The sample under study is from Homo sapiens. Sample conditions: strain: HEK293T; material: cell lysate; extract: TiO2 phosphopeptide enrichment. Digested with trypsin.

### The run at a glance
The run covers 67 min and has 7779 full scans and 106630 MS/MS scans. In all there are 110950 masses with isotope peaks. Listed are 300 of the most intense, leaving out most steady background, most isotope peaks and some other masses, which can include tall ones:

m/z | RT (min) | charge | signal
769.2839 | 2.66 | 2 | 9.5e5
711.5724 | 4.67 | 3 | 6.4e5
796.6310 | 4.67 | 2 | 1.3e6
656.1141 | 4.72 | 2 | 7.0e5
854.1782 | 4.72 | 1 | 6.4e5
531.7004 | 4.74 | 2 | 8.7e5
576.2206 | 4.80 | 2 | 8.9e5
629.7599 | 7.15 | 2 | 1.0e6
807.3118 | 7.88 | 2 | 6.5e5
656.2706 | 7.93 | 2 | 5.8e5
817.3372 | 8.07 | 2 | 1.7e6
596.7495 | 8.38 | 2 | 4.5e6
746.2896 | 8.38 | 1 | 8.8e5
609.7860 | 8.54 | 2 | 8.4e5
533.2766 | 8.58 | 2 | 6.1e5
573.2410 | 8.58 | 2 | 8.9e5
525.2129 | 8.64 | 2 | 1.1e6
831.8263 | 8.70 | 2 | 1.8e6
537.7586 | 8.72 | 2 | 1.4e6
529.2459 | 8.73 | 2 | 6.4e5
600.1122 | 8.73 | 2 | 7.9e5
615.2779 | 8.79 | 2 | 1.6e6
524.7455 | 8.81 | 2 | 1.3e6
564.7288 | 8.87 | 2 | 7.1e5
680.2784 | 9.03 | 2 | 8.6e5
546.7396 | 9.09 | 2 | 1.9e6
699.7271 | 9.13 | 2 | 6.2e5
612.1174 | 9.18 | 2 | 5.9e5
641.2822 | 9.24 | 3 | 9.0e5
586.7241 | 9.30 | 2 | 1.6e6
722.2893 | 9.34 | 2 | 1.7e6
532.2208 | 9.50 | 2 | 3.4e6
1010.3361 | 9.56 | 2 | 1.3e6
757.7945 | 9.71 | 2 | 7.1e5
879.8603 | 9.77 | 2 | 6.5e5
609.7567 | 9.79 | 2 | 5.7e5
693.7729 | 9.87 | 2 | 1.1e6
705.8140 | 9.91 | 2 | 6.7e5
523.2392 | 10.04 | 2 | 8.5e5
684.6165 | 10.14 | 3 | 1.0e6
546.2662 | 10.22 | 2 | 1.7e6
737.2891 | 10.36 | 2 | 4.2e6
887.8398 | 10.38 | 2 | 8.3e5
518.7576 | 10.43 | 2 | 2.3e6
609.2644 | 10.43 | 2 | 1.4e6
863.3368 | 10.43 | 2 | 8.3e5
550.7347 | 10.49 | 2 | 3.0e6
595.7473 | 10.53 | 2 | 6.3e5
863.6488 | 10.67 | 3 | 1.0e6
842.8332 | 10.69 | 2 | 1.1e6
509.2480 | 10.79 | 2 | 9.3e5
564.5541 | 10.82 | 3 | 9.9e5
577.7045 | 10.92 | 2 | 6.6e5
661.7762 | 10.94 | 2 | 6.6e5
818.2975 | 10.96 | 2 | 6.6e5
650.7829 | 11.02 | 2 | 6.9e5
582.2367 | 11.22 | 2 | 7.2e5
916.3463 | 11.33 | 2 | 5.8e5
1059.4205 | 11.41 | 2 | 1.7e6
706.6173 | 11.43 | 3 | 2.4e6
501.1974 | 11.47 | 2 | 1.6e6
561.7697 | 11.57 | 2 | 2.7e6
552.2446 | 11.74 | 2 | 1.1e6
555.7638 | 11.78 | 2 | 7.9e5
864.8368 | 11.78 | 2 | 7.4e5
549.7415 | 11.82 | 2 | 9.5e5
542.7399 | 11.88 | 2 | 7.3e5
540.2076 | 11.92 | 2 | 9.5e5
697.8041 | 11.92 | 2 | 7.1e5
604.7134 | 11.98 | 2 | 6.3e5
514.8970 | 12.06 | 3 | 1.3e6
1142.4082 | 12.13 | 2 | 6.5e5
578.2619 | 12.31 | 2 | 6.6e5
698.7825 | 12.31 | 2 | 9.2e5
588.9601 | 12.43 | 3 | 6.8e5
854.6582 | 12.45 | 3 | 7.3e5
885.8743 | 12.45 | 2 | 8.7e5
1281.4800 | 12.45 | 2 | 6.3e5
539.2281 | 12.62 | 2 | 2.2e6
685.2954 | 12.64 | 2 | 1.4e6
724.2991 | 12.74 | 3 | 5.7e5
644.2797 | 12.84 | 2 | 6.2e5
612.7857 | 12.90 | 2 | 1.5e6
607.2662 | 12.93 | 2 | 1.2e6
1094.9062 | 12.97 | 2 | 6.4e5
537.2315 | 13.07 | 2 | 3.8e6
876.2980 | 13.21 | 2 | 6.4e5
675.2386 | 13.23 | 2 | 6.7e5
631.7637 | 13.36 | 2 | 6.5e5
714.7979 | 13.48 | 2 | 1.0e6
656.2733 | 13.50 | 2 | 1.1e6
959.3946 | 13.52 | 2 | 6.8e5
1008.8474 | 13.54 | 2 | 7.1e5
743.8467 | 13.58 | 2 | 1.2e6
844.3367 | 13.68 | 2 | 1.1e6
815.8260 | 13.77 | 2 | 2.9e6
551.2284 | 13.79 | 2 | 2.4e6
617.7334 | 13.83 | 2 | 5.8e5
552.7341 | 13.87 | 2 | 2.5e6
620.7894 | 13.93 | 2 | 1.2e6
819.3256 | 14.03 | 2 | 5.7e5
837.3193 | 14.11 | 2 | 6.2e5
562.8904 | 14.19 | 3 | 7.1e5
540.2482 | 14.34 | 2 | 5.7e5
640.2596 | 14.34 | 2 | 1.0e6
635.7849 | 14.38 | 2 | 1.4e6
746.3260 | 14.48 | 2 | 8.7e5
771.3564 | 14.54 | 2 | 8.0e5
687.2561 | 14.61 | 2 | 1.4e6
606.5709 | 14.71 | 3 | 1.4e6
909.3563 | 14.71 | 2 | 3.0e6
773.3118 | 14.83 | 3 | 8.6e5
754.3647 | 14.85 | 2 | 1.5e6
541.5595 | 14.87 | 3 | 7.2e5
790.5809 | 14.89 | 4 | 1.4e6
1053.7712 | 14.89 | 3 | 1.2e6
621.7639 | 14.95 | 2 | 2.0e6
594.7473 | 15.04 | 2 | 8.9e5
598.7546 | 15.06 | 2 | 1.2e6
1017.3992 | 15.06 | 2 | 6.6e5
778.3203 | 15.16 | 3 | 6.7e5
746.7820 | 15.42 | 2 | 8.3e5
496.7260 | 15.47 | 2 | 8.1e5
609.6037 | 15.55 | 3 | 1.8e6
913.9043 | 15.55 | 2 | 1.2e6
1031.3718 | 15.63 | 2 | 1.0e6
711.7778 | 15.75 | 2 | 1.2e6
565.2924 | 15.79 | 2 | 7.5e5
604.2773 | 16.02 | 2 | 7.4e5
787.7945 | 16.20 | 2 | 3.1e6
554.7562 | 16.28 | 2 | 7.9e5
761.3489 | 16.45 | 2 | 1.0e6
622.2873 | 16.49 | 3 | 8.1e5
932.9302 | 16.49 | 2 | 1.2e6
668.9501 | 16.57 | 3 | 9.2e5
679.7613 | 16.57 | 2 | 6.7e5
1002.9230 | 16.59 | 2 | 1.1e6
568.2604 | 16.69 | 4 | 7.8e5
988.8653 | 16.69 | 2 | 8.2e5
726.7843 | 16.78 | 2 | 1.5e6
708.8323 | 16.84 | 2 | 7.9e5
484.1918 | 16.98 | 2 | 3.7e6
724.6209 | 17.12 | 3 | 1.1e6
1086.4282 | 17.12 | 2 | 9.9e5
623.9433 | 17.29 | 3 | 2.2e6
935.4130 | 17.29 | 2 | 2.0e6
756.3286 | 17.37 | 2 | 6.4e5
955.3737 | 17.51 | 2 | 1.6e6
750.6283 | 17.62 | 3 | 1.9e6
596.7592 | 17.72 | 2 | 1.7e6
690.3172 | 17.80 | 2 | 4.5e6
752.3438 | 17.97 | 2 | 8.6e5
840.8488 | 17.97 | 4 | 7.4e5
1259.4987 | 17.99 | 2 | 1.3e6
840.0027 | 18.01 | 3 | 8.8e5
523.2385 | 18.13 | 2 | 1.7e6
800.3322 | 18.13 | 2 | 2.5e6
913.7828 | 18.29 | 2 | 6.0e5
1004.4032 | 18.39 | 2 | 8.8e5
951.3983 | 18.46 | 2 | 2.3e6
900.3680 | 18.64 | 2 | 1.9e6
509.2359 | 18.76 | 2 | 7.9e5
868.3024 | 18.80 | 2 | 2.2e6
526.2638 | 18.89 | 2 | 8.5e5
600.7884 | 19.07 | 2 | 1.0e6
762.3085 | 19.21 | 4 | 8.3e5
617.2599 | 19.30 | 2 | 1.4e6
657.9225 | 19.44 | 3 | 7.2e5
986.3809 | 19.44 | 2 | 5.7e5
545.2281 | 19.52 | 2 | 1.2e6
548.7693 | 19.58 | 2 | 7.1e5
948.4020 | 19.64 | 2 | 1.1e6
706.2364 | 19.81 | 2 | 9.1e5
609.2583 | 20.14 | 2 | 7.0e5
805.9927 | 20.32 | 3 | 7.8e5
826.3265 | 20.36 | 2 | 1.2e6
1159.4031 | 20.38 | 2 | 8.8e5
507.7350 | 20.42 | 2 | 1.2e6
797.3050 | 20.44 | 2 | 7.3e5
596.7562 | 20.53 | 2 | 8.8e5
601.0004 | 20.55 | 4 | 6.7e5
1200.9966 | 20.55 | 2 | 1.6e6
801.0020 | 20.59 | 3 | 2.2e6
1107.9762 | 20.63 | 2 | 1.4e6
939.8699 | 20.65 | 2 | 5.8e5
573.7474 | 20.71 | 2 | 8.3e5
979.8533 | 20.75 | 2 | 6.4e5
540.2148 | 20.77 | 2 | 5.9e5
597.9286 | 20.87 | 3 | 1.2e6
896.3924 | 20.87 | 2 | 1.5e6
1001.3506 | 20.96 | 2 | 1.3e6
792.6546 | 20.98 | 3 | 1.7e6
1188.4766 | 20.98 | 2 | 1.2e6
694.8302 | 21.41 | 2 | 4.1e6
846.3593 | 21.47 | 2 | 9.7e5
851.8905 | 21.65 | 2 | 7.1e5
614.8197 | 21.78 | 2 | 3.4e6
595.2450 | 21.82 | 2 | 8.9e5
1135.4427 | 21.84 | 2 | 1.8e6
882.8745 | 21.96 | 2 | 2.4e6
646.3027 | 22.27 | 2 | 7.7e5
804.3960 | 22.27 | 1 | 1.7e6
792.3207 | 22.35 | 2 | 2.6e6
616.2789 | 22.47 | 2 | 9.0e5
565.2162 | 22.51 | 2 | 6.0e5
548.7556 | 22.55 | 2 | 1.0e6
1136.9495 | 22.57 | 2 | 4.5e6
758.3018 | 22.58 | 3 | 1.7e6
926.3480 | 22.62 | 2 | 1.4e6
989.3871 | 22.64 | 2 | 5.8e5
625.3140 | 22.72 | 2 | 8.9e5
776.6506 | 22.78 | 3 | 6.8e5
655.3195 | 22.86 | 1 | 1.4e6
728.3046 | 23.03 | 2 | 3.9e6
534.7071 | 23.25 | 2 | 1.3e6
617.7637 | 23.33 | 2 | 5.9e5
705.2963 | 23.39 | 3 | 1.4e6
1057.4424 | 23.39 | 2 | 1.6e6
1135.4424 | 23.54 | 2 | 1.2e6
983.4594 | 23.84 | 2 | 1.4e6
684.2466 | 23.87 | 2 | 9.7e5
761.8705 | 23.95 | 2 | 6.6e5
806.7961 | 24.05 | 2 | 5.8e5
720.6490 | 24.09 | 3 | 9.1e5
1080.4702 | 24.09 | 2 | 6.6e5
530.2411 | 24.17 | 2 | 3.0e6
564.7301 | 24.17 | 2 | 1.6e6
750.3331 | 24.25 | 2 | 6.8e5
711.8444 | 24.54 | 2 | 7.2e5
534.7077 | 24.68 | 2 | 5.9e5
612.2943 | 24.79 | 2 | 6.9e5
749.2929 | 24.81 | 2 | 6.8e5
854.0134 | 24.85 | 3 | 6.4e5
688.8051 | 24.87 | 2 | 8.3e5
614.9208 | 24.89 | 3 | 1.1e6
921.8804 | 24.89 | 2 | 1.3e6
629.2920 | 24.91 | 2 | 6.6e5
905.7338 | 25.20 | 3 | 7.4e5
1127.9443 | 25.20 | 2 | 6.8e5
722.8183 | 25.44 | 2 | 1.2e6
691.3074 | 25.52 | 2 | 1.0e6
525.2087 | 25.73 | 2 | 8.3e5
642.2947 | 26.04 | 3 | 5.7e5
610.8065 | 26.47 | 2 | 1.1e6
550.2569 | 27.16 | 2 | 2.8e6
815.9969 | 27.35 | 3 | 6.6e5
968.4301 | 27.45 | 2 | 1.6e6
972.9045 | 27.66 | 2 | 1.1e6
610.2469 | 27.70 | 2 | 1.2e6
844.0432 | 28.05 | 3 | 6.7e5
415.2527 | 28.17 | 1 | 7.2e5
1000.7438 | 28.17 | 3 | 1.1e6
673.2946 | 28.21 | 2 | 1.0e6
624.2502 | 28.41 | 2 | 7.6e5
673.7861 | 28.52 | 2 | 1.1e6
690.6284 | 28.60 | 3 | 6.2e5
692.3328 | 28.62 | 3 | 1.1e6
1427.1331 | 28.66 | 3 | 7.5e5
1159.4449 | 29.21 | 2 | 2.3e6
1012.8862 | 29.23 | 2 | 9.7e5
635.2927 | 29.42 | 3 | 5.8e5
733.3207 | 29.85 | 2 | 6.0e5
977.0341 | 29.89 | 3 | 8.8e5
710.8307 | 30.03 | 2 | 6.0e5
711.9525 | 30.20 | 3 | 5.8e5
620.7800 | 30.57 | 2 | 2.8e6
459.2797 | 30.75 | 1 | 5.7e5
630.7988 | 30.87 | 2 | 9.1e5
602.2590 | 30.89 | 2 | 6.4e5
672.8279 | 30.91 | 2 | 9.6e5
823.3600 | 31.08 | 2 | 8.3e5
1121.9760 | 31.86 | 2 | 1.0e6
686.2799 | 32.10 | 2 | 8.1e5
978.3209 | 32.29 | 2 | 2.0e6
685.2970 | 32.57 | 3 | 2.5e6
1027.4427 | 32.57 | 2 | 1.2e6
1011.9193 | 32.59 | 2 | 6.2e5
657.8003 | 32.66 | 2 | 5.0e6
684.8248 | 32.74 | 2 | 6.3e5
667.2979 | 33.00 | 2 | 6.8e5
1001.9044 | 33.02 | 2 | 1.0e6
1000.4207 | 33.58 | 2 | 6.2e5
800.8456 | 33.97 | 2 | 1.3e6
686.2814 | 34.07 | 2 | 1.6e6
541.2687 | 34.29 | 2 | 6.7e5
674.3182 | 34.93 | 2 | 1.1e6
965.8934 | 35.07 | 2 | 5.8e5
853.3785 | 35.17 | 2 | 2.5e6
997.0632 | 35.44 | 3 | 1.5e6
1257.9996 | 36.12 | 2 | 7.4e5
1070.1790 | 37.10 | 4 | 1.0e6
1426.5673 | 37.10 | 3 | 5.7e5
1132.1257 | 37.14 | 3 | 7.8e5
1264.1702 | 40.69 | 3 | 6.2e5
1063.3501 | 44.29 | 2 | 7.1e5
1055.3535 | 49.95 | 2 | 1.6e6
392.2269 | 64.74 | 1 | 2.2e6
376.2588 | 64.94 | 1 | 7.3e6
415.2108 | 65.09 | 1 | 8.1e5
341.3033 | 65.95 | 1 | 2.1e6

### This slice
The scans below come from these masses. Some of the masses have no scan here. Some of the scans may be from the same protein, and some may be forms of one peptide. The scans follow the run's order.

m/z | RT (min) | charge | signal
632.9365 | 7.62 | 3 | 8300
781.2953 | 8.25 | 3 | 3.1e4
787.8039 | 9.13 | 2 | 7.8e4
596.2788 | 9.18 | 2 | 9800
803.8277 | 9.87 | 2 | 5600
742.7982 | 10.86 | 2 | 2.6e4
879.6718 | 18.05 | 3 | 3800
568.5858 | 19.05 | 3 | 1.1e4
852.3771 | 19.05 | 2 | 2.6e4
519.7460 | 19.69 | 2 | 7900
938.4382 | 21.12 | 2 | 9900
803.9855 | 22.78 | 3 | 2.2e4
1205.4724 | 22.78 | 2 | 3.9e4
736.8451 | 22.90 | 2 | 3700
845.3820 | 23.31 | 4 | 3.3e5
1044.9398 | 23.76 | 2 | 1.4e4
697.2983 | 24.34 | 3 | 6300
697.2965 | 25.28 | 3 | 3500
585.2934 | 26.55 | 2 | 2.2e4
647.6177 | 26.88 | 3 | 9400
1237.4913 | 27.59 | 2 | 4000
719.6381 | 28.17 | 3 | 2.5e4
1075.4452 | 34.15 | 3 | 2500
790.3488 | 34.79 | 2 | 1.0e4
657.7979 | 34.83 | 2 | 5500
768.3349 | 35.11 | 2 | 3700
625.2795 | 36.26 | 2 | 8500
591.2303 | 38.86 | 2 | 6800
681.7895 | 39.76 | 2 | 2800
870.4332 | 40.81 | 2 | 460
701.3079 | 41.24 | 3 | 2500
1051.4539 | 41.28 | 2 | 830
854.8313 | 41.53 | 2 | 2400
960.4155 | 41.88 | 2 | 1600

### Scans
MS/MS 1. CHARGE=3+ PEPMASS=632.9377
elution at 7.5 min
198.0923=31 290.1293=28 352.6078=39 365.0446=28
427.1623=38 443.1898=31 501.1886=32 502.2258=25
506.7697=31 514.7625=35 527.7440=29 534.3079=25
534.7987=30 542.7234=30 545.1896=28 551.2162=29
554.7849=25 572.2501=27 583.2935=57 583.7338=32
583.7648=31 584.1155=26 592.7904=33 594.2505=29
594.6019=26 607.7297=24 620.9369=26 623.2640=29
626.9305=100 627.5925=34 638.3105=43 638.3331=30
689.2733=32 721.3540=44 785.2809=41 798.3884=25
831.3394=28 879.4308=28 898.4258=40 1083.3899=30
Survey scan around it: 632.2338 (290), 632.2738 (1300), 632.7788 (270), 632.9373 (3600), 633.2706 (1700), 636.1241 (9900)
Call: SRTGS[+79.9663]ESSQTGTSTTSSR, outside chance, 20%; or S[+79.9663]RTGSESSQTGTSTTSSR, outside chance, 15%; or SRT[+79.9663]GSESSQTGTSTTSSR, outside chance, 5%; or SRTGSES[+79.9663]SQTGTSTTSSR, outside chance, 5%; or something else, uncertain, 55%
Assignments (best match):
626.9305 → parent-H2O 3+
721.3540 → y7-H2O
638.3105 → y6
785.2809 → b7
1083.3899 → b10-H2O
551.2162 → b10 2+
879.4308 → y9-H2O
502.2258 → b10-H3PO4 2+

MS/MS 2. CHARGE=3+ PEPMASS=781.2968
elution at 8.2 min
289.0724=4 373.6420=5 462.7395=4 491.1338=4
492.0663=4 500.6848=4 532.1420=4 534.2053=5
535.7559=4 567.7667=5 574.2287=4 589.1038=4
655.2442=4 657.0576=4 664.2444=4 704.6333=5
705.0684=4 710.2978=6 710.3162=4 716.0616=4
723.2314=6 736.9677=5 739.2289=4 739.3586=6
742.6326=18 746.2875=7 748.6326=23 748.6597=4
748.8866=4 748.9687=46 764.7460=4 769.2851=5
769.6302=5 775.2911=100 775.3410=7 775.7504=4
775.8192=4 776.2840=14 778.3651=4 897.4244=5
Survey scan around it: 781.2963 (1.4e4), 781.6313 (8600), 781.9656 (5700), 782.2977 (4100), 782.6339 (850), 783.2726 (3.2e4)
Call: ERS[+79.9663]RTGS[+79.9663]ES[+79.9663]SQTGTSTTSSR, outside chance, 15%; or ERS[+79.9663]RTGSES[+79.9663]S[+79.9663]QTGTSTTSSR, outside chance, 10%; or ERS[+79.9663]RTGS[+79.9663]ESS[+79.9663]QTGTSTTSSR, outside chance, 10%; or ERSRTGS[+79.9663]ES[+79.9663]S[+79.9663]QTGTSTTSSR, outside chance, 5%; or something else, uncertain, 60%
Assignments (best match):
775.2911 → parent-H2O 3+
748.9687 → parent-H3PO4 3+ M+1
748.6326 → parent-H3PO4 3+
739.3586 → y7
710.2978 → b5
723.2314 → b11 2+
897.4244 → y9
764.7460 → b12-H2O 2+
778.3651 → y8-H2O

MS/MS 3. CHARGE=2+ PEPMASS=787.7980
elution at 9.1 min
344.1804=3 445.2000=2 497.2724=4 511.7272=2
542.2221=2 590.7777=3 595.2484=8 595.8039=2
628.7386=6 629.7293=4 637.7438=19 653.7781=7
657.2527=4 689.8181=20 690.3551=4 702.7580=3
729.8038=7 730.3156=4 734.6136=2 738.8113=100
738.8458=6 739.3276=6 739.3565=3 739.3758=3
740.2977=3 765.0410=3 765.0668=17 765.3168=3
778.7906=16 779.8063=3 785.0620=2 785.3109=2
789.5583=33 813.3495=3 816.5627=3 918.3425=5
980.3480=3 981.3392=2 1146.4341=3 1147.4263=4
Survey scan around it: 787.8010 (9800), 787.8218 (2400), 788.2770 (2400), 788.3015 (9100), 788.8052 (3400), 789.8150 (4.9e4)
Call: GNEPGSDRS[+79.9663]PS[+79.9663]PSK, probable, 85%; or GNEPGSDRS[+79.9663]PSPS[+79.9663]K, outside chance, 15%
Assignments (best match):
738.8113 → parent-H3PO4 2+
637.7438 → y11 2+
778.7906 → parent-H2O 2+
595.2484 → y5
628.7386 → y11-H2O 2+
918.3425 → y7
497.2724 → y5-H3PO4
657.2527 → b7
980.3480 → b9
1146.4341 → b11-H3PO4
813.3495 → b8
542.2221 → b6

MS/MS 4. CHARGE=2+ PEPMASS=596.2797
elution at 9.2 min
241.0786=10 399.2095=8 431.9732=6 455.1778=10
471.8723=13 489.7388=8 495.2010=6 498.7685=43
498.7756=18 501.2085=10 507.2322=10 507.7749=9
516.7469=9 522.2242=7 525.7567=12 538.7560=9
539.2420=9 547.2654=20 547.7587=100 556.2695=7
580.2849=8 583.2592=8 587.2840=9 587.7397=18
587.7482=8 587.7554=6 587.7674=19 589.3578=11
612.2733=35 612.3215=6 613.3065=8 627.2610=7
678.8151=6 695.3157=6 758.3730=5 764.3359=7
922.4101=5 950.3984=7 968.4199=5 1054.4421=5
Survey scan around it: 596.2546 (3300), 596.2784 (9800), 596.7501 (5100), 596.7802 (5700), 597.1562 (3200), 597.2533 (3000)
Call: NRPEDYQGGR, uncertain, 60%; or something else, uncertain, 40%
Assignments:
612.2733 → b5
587.7674 → parent-NH3 2+
587.2840 → parent-H2O 2+
580.2849 → y5
399.2095 → y4-H2O
695.3157 → y6

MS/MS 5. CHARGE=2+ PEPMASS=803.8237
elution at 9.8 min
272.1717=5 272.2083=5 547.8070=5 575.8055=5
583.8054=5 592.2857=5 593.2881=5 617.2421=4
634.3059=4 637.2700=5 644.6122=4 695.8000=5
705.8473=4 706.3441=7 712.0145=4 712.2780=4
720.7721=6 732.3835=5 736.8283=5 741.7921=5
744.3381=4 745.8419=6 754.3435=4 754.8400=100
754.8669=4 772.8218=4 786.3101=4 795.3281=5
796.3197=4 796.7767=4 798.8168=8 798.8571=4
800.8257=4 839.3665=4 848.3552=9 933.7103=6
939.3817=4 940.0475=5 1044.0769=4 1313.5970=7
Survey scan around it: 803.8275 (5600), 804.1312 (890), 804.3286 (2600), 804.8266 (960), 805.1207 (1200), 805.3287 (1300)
Call: KS[+79.9663]PAKS[+79.9663]PNPST[+79.9663]PR, outside chance, 20%; or KS[+79.9663]PAKS[+79.9663]PNPS[+79.9663]TPR, outside chance, 5%; or something else, favoured, 75%
Assignments (best match):
754.8400 → parent-H3PO4 2+
848.3552 → y7
272.1717 → y2
592.2857 → b5
637.2700 → y5

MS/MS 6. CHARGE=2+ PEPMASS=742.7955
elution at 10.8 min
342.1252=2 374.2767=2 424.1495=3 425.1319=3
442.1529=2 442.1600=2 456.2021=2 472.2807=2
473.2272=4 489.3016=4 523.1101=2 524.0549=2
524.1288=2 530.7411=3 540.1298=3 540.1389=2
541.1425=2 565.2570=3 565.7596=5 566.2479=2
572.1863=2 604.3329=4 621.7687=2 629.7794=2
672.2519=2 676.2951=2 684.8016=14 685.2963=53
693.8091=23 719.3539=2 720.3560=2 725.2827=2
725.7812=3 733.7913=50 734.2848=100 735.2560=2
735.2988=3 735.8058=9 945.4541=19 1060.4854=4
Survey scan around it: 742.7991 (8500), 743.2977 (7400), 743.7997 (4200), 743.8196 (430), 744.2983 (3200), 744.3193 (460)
Call: QES[+79.9663]DPEDDDVKK, secure, 99%
Assignments:
734.2848 → parent-NH3 2+
733.7913 → parent-H2O 2+
693.8091 → parent-H3PO4 2+
945.4541 → y8
473.2272 → y8 2+
604.3329 → y5
489.3016 → y4
1060.4854 → y9
530.7411 → y9 2+
565.2570 → y10-H3PO4 2+
540.1298 → b4
629.7794 → y11-H3PO4 2+
442.1600 → b4-H3PO4
374.2767 → y3
523.1101 → b4-NH3
472.2807 → y4-NH3
719.3539 → y6

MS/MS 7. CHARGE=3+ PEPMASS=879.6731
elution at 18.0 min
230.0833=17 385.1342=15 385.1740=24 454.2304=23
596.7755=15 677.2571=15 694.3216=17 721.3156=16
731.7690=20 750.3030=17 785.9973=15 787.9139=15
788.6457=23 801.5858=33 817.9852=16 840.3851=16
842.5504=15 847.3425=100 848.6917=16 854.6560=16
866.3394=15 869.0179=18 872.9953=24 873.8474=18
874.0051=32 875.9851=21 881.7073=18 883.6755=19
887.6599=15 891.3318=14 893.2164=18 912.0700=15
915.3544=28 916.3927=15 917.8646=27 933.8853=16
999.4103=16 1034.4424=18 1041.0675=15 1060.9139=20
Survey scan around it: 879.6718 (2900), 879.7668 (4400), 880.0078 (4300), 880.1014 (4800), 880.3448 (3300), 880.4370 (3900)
Call: DASEDSAQSGSEGGSGHASAHY[+79.9663]MYR, outside chance, 10%; or DASEDSAQSGSEGGSGHAS[+79.9663]AHYMYR, outside chance, 10%; or DASEDSAQSGSEGGS[+79.9663]GHASAHYMYR, outside chance, 10%; or DASEDSAQSGS[+79.9663]EGGSGHASAHYMYR, outside chance, 10%; or something else, uncertain, 60%
Assignments (best match):
874.0051 → parent-NH3 3+
873.8474 → y16 2+
385.1342 → b4-H2O
891.3318 → b9

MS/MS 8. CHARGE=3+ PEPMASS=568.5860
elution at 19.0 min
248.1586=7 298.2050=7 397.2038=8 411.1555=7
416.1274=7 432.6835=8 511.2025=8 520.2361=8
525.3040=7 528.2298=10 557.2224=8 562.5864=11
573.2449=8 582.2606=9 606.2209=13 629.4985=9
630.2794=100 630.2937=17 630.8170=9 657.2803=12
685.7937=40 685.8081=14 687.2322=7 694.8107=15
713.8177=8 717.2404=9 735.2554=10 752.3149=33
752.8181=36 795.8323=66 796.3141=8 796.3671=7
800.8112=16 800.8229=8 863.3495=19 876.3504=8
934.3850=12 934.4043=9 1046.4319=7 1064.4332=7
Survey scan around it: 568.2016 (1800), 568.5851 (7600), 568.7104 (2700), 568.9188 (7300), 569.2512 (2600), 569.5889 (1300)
Call: LSDEPVEAKEDY[+79.9663]TK, secure, 99%
Assignments:
630.2794 → y10 2+
795.8323 → y13 2+
685.7937 → y11-H2O 2+
752.8181 → y12 2+ M+1
752.3149 → y12 2+
863.3495 → y6
694.8107 → y11 2+
606.2209 → y4
934.3850 → y7
562.5864 → parent-H2O 3+
735.2554 → y5
717.2404 → y5-H2O
397.2038 → int PVEA
573.2449 → y9-NH3 2+
248.1586 → y2
525.3040 → int PVEAK

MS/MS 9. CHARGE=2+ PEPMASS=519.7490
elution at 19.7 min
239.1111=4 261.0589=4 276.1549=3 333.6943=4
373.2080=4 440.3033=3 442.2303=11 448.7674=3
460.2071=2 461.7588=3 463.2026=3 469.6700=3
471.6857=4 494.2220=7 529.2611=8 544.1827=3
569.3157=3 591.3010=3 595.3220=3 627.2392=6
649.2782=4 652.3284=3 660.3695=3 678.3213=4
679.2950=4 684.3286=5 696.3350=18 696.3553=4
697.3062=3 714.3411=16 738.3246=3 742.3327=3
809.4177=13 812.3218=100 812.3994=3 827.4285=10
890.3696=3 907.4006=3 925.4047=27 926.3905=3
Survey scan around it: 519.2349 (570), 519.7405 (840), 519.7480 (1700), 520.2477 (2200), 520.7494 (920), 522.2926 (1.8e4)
Call: ILGQSS[+79.9663]PEK, probable, 90%; or ILGQS[+79.9663]SPEK, outside chance, 5%
Assignments (best match):
812.3218 → y7
925.4047 → y8
714.3411 → y7-H3PO4
442.2303 → y4-H3PO4
827.4285 → y8-H3PO4
529.2611 → y5-H3PO4
627.2392 → y5
373.2080 → y3
463.2026 → y8 2+
276.1549 → y2
907.4006 → y8-H2O

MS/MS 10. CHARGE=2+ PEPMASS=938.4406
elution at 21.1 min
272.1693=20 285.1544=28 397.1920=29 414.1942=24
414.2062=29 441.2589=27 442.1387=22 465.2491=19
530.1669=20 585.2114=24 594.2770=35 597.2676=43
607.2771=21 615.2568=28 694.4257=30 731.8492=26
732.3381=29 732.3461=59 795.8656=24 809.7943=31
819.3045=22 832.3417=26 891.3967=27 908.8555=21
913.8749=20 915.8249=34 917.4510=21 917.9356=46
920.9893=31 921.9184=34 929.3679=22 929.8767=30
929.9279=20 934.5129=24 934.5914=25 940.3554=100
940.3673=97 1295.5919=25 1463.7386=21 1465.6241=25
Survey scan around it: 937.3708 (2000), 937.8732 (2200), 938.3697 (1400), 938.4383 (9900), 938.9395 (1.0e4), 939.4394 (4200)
Call: GPASTPTYS[+79.9663]PAPTQPAPR, uncertain, 55%; or something else, uncertain, 45%
Assignments:
594.2770 → b7-H2O
731.8492 → y13 2+
414.1942 → b5
934.5129 → y9
272.1693 → y2
929.9279 → parent-NH3 2+

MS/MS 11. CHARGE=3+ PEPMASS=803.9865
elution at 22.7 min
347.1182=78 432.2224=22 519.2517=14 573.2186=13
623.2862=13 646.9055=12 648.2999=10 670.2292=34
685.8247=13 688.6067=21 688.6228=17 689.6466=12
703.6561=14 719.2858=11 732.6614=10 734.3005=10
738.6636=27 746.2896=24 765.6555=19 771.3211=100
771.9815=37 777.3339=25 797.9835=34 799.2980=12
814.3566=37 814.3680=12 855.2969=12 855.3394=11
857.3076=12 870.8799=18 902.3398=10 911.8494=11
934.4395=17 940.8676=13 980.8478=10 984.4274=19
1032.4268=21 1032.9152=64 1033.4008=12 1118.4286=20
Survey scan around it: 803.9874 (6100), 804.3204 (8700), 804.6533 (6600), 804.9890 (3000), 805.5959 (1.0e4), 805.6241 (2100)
Call: SSGDPEQIKEDS[+79.9663]LS[+79.9663]EESADAR, secure, 98%
Assignments:
771.3211 → parent-H3PO4 3+
347.1182 → b4
814.3566 → b8
670.2292 → y11 2+
797.9835 → parent-H2O 3+
777.3339 → y7
432.2224 → y4
1032.4268 → y17 2+
1118.4286 → b20 2+
519.2517 → y5
940.8676 → b17-H3PO4 2+
573.2186 → b6
855.3394 → y14 2+
980.8478 → b17-H2O 2+
648.2999 → y6

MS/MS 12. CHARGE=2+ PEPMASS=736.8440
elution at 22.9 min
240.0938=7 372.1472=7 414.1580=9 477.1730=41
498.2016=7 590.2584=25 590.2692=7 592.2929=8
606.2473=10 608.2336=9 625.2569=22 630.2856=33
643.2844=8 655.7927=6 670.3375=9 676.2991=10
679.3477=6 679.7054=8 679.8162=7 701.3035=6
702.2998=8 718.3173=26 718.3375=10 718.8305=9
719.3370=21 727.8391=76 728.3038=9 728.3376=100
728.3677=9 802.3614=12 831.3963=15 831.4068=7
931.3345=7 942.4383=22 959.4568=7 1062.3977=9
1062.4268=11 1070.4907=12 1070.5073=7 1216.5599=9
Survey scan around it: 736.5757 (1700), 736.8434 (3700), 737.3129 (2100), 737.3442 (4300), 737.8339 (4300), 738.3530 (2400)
Call: QQEQQLQLY[+79.9663]SK, secure, 99%
Assignments:
728.3376 → parent-H2O 2+ M+1
727.8391 → parent-H2O 2+
477.1730 → y3
718.3173 → y5
590.2584 → y4
625.2569 → b5-NH3
942.4383 → y7-NH3
831.3963 → y6
1070.4907 → y8-NH3
1216.5599 → y9
959.4568 → y7

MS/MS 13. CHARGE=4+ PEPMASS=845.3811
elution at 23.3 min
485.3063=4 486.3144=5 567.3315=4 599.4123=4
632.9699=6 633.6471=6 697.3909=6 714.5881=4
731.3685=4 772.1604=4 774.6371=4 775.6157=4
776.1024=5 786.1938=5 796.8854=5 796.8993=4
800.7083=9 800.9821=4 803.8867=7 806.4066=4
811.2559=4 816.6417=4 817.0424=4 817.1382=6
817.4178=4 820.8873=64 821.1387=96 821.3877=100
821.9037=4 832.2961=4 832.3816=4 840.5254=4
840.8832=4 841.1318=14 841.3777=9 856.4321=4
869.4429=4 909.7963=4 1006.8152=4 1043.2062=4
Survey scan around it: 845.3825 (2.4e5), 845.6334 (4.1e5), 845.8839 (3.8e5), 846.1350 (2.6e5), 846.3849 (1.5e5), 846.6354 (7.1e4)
Call: S[+79.9663]LENETLNKEEDC[+57.0215]HS[+79.9663]PTSKPPKPDQPLK, outside chance, 20%; or S[+79.9663]LENETLNKEEDC[+57.0215]HSPTS[+79.9663]KPPKPDQPLK, outside chance, 15%; or SLENETLNKEEDC[+57.0215]HS[+79.9663]PTS[+79.9663]KPPKPDQPLK, outside chance, 10%; or something else, uncertain, 55%
Assignments (best match):
821.3877 → parent-H3PO4 4+ M+2
821.1387 → parent-H3PO4 4+ M+1
820.8873 → parent-H3PO4 4+
841.1318 → parent-NH3 4+
841.3777 → parent-NH3 4+ M+1
697.3909 → y6
632.9699 → y16 3+
485.3063 → y4
840.8832 → parent-H2O 4+

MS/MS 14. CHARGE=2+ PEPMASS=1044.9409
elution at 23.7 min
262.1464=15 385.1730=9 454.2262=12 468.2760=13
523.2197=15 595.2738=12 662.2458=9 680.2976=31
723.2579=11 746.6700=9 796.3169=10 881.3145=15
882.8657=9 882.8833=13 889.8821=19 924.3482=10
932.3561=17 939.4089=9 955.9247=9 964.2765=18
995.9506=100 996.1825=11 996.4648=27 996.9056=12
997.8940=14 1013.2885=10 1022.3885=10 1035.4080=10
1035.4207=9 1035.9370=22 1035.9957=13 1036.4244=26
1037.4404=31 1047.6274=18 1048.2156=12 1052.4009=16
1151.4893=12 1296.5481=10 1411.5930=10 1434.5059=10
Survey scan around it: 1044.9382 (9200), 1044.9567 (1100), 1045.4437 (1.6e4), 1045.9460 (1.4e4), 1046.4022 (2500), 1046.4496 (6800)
Call: LIKDDAS[+79.9663]DVQEDSAMEDK, probable, 90%
Assignments:
995.9506 → parent-H3PO4 2+
680.2976 → y6
1037.4404 → b9
1036.4244 → parent-NH3 2+
1035.9370 → parent-H2O 2+
1052.4009 → y9
1151.4893 → y10
924.3482 → y8
939.4089 → y17-H3PO4 2+
882.8657 → y16-H3PO4 2+

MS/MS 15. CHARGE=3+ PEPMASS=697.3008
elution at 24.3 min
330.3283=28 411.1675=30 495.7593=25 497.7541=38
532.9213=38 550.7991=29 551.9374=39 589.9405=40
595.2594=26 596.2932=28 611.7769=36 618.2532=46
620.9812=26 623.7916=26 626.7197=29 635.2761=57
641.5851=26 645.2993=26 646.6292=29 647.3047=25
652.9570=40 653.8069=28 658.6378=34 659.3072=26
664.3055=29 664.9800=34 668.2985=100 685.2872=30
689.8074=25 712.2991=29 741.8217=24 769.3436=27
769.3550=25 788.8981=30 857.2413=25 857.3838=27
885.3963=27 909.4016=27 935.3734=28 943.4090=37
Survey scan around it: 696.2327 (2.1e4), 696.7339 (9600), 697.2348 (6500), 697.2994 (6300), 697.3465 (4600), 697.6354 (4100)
Call: S[+79.9663]TPSHGSVSSLNSTGSLS[+79.9663]PK, outside chance, 15%; or STPSHGS[+79.9663]VSSLNSTGSLS[+79.9663]PK, outside chance, 10%; or STPSHGSVS[+79.9663]SLNSTGSLS[+79.9663]PK, outside chance, 10%; or STPSHGSVSS[+79.9663]LNSTGSLS[+79.9663]PK, outside chance, 5%; or something else, uncertain, 60%
Assignments (best match):
668.2985 → y6
411.1675 → y3
769.3436 → y7
909.4016 → b10-H3PO4

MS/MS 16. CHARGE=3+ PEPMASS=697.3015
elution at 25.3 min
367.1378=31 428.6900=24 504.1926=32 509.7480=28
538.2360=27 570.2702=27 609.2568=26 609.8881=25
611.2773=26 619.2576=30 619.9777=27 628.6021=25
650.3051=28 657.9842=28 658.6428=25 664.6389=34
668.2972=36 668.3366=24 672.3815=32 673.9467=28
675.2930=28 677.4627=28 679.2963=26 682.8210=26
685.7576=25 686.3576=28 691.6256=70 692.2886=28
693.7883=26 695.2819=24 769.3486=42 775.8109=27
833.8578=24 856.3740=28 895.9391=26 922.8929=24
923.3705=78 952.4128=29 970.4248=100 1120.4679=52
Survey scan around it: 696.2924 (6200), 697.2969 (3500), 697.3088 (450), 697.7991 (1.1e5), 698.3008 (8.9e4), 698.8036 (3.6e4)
Call: STPSHGS[+79.9663]VSSLNSTGSLS[+79.9663]PK, outside chance, 20%; or S[+79.9663]TPSHGSVSSLNSTGSLS[+79.9663]PK, outside chance, 20%; or ST[+79.9663]PSHGSVSSLNSTGSLS[+79.9663]PK, outside chance, 20%; or STPSHGSVS[+79.9663]SLNSTGSLS[+79.9663]PK, outside chance, 15%; or something else, outside chance, 25%
Assignments (best match):
970.4248 → y9
691.6256 → parent-NH3 3+
1120.4679 → b11
769.3486 → y7
668.2972 → y6
664.6389 → parent-H3PO4 3+
504.1926 → b10 2+
952.4128 → y9-H2O
856.3740 → y8
609.2568 → b12-NH3 2+
611.2773 → y5
428.6900 → y8 2+

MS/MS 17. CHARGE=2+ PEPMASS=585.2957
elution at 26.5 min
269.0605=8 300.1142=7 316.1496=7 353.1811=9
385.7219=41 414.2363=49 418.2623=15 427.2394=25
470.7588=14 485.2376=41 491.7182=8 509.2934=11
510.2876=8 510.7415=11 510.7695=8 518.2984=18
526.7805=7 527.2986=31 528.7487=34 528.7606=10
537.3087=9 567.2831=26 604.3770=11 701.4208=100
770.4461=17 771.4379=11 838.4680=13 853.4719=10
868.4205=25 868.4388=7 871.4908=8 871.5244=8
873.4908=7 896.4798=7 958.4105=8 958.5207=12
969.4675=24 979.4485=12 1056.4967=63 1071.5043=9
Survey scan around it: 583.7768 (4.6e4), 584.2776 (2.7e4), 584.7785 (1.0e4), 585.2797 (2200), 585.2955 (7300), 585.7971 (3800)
Call: ISTS[+79.9663]PSVALSK, secure, 99%
Assignments:
701.4208 → y7
1056.4967 → y10
485.2376 → y9 2+
385.7219 → y8-H3PO4 2+
528.7487 → y10 2+
868.4205 → y8
969.4675 → y9
770.4461 → y8-H3PO4
418.2623 → y4
838.4680 → b9-H3PO4
958.5207 → y10-H3PO4
871.4908 → y9-H3PO4

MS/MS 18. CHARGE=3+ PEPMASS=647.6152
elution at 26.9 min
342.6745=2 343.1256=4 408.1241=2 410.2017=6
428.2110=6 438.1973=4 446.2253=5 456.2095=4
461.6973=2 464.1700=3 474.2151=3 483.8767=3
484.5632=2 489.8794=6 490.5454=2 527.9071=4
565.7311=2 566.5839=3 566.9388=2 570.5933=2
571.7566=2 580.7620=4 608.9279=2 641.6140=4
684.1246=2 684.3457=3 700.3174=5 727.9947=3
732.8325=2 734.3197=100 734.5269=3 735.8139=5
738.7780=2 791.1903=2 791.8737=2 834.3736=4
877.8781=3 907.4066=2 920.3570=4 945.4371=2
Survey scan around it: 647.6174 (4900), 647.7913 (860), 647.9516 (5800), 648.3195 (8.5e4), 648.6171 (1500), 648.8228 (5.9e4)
Call: EGSSIPELAHSDAY[+79.9663]QTR, probable, 85%; or something else, outside chance, 15%
Assignments:
734.3197 → y12 2+
700.3174 → b7
446.2253 → a5
641.6140 → parent-H2O 3+
920.3570 → y7
834.3736 → y14 2+
456.2095 → b5-H2O
343.1256 → b4-H2O
474.2151 → b5
877.8781 → y15 2+

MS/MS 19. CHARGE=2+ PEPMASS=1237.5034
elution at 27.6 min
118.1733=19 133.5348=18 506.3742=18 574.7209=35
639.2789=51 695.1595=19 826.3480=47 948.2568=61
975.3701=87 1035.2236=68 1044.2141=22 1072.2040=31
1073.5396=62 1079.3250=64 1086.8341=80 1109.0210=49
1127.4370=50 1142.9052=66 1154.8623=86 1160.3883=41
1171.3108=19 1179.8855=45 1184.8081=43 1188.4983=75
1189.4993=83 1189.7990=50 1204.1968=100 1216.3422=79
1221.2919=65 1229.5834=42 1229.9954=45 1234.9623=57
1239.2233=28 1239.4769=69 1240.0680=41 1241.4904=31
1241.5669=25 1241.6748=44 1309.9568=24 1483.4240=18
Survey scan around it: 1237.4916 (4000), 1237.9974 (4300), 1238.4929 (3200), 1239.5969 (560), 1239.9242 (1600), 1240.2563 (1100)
Call: not identified

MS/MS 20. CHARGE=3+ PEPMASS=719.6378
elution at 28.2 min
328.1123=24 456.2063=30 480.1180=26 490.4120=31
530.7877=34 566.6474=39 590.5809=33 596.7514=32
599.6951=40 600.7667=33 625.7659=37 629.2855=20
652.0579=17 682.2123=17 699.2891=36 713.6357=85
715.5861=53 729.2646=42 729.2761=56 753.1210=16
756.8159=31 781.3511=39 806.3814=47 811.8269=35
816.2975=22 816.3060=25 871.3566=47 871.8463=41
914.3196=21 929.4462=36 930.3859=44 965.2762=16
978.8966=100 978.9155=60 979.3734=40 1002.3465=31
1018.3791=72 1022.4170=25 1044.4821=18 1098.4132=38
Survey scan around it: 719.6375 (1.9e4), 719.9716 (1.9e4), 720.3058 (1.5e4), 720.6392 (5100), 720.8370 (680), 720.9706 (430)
Call: LSDTTEY[+79.9663]QPILSSY[+79.9663]SHR, favoured, 80%; or something else, outside chance, 20%
Assignments:
978.8966 → y15 2+
713.6357 → parent-H2O 3+
1018.3791 → b8
729.2761 → y5
1098.4132 → b9-NH3
811.8269 → y12-NH3 2+
816.3060 → y6
1022.4170 → y16 2+
629.2855 → b6-H2O

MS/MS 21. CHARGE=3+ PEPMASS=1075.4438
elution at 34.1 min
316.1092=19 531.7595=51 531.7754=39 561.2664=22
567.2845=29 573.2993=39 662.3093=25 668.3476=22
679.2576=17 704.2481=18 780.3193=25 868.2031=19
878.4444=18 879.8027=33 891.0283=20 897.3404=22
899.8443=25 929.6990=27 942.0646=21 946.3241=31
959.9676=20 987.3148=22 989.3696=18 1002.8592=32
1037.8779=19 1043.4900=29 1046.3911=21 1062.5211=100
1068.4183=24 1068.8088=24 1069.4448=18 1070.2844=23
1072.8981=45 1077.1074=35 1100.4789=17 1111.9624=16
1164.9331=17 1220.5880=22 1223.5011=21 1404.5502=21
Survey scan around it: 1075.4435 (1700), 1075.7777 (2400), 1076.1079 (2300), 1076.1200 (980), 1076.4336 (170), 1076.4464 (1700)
Call: EEGAY[+79.9663]ETGSGGAEEEAEDLSAPSAAYTAEPR, outside chance, 30%; or EEGAYETGS[+79.9663]GGAEEEAEDLSAPSAAYTAEPR, outside chance, 20%; or EEGAYET[+79.9663]GSGGAEEEAEDLSAPSAAYTAEPR, outside chance, 5%; or something else, uncertain, 45%
Assignments (best match):
1062.5211 → y10
531.7595 → y10 2+
573.2993 → y5
567.2845 → y11 2+
1220.5880 → y12
316.1092 → b3
1069.4448 → parent-H2O 3+
878.4444 → y8

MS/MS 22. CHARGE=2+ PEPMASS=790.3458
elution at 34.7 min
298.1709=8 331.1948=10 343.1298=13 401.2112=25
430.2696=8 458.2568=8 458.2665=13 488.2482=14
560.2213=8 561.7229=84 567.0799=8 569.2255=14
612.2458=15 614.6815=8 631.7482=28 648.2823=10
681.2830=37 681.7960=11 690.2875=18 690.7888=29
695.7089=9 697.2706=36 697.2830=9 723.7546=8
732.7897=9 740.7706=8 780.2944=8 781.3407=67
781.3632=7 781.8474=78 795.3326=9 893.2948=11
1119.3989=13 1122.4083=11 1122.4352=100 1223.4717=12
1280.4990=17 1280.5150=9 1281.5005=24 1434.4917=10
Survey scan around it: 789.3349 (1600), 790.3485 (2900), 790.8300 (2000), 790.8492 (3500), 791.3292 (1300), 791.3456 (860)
Call: SLVGTPY[+79.9663]YMSPER, favoured, 80%; or SLVGTPYY[+79.9663]MSPER, outside chance, 20%
Assignments (best match):
1122.4352 → y8
561.7229 → y8 2+
781.8474 → parent-NH3 2+
781.3407 → parent-H2O 2+
681.2830 → y11-H2O 2+
690.7888 → y11 2+ M+1
631.7482 → y10-H2O 2+
401.2112 → y3
1281.5005 → y10 M+1
690.2875 → y11 2+
1280.4990 → y10
612.2458 → y9 2+
488.2482 → y4
1223.4717 → y9
458.2568 → b5

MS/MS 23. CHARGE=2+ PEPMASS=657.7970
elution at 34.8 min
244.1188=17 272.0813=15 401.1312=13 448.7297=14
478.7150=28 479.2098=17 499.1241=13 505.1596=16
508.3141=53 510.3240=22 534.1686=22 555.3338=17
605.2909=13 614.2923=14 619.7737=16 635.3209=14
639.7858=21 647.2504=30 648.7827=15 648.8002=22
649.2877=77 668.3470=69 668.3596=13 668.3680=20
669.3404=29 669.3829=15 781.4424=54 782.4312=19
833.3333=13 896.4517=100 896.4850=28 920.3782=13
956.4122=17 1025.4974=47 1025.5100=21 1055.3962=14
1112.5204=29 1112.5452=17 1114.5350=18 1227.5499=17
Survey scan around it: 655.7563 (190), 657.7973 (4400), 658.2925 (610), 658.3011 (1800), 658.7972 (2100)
Call: SDSEDIC[+57.0215]LFTK, secure, 99%
Assignments:
896.4517 → y7
649.2877 → parent-NH3 2+
668.3470 → y5
781.4424 → y6
508.3141 → y4
1025.4974 → y8
647.2504 → b6
1112.5204 → y9
534.1686 → b5
648.8002 → parent-H2O 2+
1227.5499 → y10
448.7297 → y7 2+
614.2923 → y10 2+
920.3782 → b8
401.1312 → b4-H2O

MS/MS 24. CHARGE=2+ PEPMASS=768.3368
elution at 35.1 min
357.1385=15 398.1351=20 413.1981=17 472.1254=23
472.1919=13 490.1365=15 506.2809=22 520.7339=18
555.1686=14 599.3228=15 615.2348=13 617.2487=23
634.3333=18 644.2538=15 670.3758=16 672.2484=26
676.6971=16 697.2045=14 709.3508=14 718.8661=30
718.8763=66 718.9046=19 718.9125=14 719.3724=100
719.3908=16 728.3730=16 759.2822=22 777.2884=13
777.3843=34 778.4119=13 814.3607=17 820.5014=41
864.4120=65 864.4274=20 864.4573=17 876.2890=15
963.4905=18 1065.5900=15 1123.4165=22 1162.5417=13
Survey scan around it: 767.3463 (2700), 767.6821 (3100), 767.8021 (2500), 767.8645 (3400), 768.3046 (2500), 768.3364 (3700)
Call: PY[+79.9663]MTVSSEFPAAR, uncertain, 60%; or something else, uncertain, 40%
Assignments:
777.3843 → y7
672.2484 → b5
472.1254 → b3
759.2822 → b6
864.4274 → y8
963.4905 → y9
644.2538 → a5
555.1686 → b4-H2O

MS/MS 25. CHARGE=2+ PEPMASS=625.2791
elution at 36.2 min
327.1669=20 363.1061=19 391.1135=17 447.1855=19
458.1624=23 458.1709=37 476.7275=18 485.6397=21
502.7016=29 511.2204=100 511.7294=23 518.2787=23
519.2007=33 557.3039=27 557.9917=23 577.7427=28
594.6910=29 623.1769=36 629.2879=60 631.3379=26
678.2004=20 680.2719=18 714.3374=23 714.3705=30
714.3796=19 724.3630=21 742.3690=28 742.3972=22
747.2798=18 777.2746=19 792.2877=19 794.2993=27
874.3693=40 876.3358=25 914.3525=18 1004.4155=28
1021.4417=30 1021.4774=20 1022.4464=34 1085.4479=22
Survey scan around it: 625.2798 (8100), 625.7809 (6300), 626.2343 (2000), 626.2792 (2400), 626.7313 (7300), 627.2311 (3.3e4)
Call: DIFY[+79.9663]IENQK, probable, 90%
Assignments:
511.2204 → y7 2+
874.3693 → y6
1022.4464 → y7 M+1
1021.4417 → y7
502.7016 → y7-NH3 2+
1004.4155 → y7-NH3
631.3379 → y5
1085.4479 → b8-H2O

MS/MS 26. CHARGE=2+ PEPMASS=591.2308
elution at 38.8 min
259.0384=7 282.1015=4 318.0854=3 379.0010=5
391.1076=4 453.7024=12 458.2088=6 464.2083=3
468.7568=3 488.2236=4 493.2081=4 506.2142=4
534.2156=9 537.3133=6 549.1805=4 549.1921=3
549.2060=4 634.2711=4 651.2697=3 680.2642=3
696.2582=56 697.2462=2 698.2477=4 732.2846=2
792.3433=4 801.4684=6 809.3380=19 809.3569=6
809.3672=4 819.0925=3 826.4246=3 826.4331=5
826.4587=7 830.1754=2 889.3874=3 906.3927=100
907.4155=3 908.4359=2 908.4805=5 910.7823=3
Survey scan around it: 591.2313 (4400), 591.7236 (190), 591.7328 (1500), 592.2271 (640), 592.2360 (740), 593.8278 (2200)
Call: DC[+57.0215]PIFY[+79.9663]MR, secure, 99%
Assignments:
906.3927 → y6
696.2582 → y4
809.3380 → y5
453.7024 → y6 2+
391.1076 → int FY[+79.9663]
549.1921 → y3
732.2846 → int PIFY[+79.9663]M

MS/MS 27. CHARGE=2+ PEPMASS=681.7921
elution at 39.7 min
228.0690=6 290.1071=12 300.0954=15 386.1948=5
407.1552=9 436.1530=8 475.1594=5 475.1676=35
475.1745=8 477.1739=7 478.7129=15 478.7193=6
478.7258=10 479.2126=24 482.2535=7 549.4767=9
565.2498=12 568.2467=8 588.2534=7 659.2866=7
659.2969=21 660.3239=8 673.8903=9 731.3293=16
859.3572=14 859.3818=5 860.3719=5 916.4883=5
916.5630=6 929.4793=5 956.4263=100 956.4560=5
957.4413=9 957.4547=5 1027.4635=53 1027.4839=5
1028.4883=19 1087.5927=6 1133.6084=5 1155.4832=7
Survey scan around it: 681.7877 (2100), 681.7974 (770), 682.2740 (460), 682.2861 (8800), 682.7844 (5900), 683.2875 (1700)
Call: YVLC[+57.0215]ASDFVC[+57.0215]E, uncertain, 60%; or something else, uncertain, 40%
Assignments:
956.4263 → b8
407.1552 → y3

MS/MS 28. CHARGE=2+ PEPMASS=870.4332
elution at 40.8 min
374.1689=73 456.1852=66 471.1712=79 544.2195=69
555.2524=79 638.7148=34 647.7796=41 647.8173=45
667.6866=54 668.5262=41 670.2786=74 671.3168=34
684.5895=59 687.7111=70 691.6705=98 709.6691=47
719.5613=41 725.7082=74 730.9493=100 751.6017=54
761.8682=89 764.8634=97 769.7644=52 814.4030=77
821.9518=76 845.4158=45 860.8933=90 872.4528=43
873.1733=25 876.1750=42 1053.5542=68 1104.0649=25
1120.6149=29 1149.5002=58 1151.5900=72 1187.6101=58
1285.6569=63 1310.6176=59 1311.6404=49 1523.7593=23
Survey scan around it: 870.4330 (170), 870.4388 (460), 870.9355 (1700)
Call: LVY[+79.9663]VDLLREEPDAK, probable, 90%
Assignments:
555.2524 → b4
670.2786 → b5
1053.5542 → y9-NH3
456.1852 → b3
1310.6176 → b10

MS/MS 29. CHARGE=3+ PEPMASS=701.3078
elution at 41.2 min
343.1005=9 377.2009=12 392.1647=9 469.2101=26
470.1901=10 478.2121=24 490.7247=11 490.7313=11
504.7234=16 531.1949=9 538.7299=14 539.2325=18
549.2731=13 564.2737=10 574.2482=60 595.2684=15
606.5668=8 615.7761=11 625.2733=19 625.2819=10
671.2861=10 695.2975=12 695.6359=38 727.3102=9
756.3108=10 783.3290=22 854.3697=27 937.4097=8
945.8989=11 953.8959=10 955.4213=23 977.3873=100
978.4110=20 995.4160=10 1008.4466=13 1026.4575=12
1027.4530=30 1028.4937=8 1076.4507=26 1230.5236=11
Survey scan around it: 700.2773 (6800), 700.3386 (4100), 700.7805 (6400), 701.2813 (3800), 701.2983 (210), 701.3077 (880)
Call: PVGPEDMGATAVY[+79.9663]ELDTEK, probable, 90%
Assignments:
977.3873 → y7
574.2482 → y9 2+
695.6359 → parent-NH3 3+
854.3697 → b9
1076.4507 → y8
955.4213 → b10
783.3290 → b8
539.2325 → y8 2+ M+1
595.2684 → b6
538.7299 → y8 2+
1008.4466 → b11-H2O
695.2975 → parent-H2O 3+
377.2009 → y3
1026.4575 → b11
1230.5236 → y10-H2O
615.7761 → y10-H2O 2+
937.4097 → b10-H2O

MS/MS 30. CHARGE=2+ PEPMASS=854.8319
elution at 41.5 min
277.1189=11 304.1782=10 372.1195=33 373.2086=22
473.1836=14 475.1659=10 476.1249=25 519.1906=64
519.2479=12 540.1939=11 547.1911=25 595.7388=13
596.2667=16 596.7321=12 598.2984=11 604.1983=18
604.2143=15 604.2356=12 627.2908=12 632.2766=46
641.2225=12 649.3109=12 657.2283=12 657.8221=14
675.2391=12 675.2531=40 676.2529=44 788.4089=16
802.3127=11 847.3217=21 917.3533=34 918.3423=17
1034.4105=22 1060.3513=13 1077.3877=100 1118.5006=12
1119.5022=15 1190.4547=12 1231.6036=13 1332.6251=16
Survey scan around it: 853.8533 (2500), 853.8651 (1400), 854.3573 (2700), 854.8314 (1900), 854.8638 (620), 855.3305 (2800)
Call: [-17.0265]-QMEFLC[+57.0215]NQAGY[+79.9663]ER, secure, 99%
Assignments:
1077.3877 → y8
519.1906 → b4
632.2766 → b5
675.2531 → y5
917.3533 → y7
372.1195 → b3
547.1911 → y3
1034.4105 → b8
604.2143 → y4
595.7388 → y9 2+
1060.3513 → y8-NH3
1190.4547 → y9
277.1189 → int EF

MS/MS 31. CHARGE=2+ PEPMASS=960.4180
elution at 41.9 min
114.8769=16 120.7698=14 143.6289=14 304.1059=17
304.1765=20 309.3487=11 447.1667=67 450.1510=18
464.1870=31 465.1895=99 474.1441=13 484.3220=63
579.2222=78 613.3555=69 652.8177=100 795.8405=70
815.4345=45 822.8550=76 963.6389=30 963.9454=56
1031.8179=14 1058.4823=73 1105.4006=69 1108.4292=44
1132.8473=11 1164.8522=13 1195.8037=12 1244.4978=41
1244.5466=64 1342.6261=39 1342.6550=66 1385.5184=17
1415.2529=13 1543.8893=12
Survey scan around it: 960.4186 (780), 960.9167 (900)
Call: YNWDPSVY[+79.9663]DSELPVR, probable, 85%; or YNWDPS[+79.9663]VYDSELPVR, outside chance, 5%
Assignments (best match):
579.2222 → b4
1105.4006 → b8
613.3555 → y5
447.1667 → b3-NH3
1244.5466 → y10
484.3220 → y4
815.4345 → y7
464.1870 → b3

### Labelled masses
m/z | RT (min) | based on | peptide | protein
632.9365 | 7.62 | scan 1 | SRTGS[+79.9663]ESSQTGTSTTSSR (only a guess) | EIF4B, if the peptide is right
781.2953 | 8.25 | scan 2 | ERS[+79.9663]RTGS[+79.9663]ES[+79.9663]SQTGTSTTSSR (only a guess) | EIF4B, if the peptide is right
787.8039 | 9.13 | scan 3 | GNEPGSDRS[+79.9663]PS[+79.9663]PSK (site uncertain) | RPRD2
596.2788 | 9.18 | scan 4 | NRPEDYQGGR (uncertain) | PDIA6, if the peptide is right
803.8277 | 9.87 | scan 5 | KS[+79.9663]PAKS[+79.9663]PNPST[+79.9663]PR (only a guess) | RSL1D1, if the peptide is right
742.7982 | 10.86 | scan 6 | QES[+79.9663]DPEDDDVKK | PNN
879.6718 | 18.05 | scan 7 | DASEDSAQSGSEGGSGHASAHY[+79.9663]MYR (only a guess) | HIC2, if the peptide is right
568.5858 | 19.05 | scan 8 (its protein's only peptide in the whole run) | LSDEPVEAKEDY[+79.9663]TK | RNASEH2B (rests on one peptide)
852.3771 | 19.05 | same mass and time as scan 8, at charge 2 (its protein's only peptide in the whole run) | LSDEPVEAKEDY[+79.9663]TK | RNASEH2B (rests on one peptide)
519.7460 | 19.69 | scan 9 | ILGQSS[+79.9663]PEK (site uncertain) | ARID4A
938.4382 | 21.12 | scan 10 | GPASTPTYS[+79.9663]PAPTQPAPR (uncertain) | CC2D1A, if the peptide is right
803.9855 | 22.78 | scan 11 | SSGDPEQIKEDS[+79.9663]LS[+79.9663]EESADAR | RIOK2
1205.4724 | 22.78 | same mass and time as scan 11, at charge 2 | SSGDPEQIKEDS[+79.9663]LS[+79.9663]EESADAR | RIOK2
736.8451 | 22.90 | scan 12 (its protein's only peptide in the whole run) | QQEQQLQLY[+79.9663]SK | NSMAF (rests on one peptide)
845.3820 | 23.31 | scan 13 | S[+79.9663]LENETLNKEEDC[+57.0215]HS[+79.9663]PTSKPPKPDQPLK (only a guess) | EIF4B, if the peptide is right
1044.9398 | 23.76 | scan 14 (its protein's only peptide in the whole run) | LIKDDAS[+79.9663]DVQEDSAMEDK | DZIP3 (rests on one peptide)
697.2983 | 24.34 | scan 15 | S[+79.9663]TPSHGSVSSLNSTGSLS[+79.9663]PK (only a guess) | EPS15L1, if the peptide is right
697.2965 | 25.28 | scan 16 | STPSHGS[+79.9663]VSSLNSTGSLS[+79.9663]PK (only a guess) | EPS15L1, if the peptide is right
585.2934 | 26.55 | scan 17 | ISTS[+79.9663]PSVALSK | BCOR
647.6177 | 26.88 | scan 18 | EGSSIPELAHSDAY[+79.9663]QTR | AKAP9
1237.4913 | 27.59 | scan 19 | unknown | -
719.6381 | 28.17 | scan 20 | LSDTTEY[+79.9663]QPILSSY[+79.9663]SHR (uncertain) | RPRD2, if the peptide is right
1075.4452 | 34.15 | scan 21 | EEGAY[+79.9663]ETGSGGAEEEAEDLSAPSAAYTAEPR (only a guess) | HIC2, if the peptide is right
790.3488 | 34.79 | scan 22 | SLVGTPY[+79.9663]YMSPER (site uncertain) | NEK7 (or a close relative)
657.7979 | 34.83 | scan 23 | SDSEDIC[+57.0215]LFTK | RSL1D1
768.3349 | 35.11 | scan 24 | PY[+79.9663]MTVSSEFPAAR (uncertain) | BCOR, if the peptide is right
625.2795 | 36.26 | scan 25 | DIFY[+79.9663]IENQK | PHAX
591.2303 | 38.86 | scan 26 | DC[+57.0215]PIFY[+79.9663]MR | POLD1
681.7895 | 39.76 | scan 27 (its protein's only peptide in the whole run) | YVLC[+57.0215]ASDFVC[+57.0215]E (uncertain) | FBXO22, if the peptide is right (rests on one peptide)
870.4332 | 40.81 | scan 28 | LVY[+79.9663]VDLLREEPDAK | BCOR
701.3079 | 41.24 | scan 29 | PVGPEDMGATAVY[+79.9663]ELDTEK | RNF113A
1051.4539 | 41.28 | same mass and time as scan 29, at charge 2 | PVGPEDMGATAVY[+79.9663]ELDTEK | RNF113A
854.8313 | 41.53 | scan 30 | [-17.0265]-QMEFLC[+57.0215]NQAGY[+79.9663]ER | NAB1
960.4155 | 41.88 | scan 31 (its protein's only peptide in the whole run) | YNWDPSVY[+79.9663]DSELPVR (site uncertain) | DEAF1 (rests on one peptide)

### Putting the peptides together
- Scans 17 and 28: 2 peptides of BCL-6 corepressor (BCOR, Q6W2J9). These scans cover residues 364-374 and 803-816 of its 1755 residues. Scan 24 may belong here too.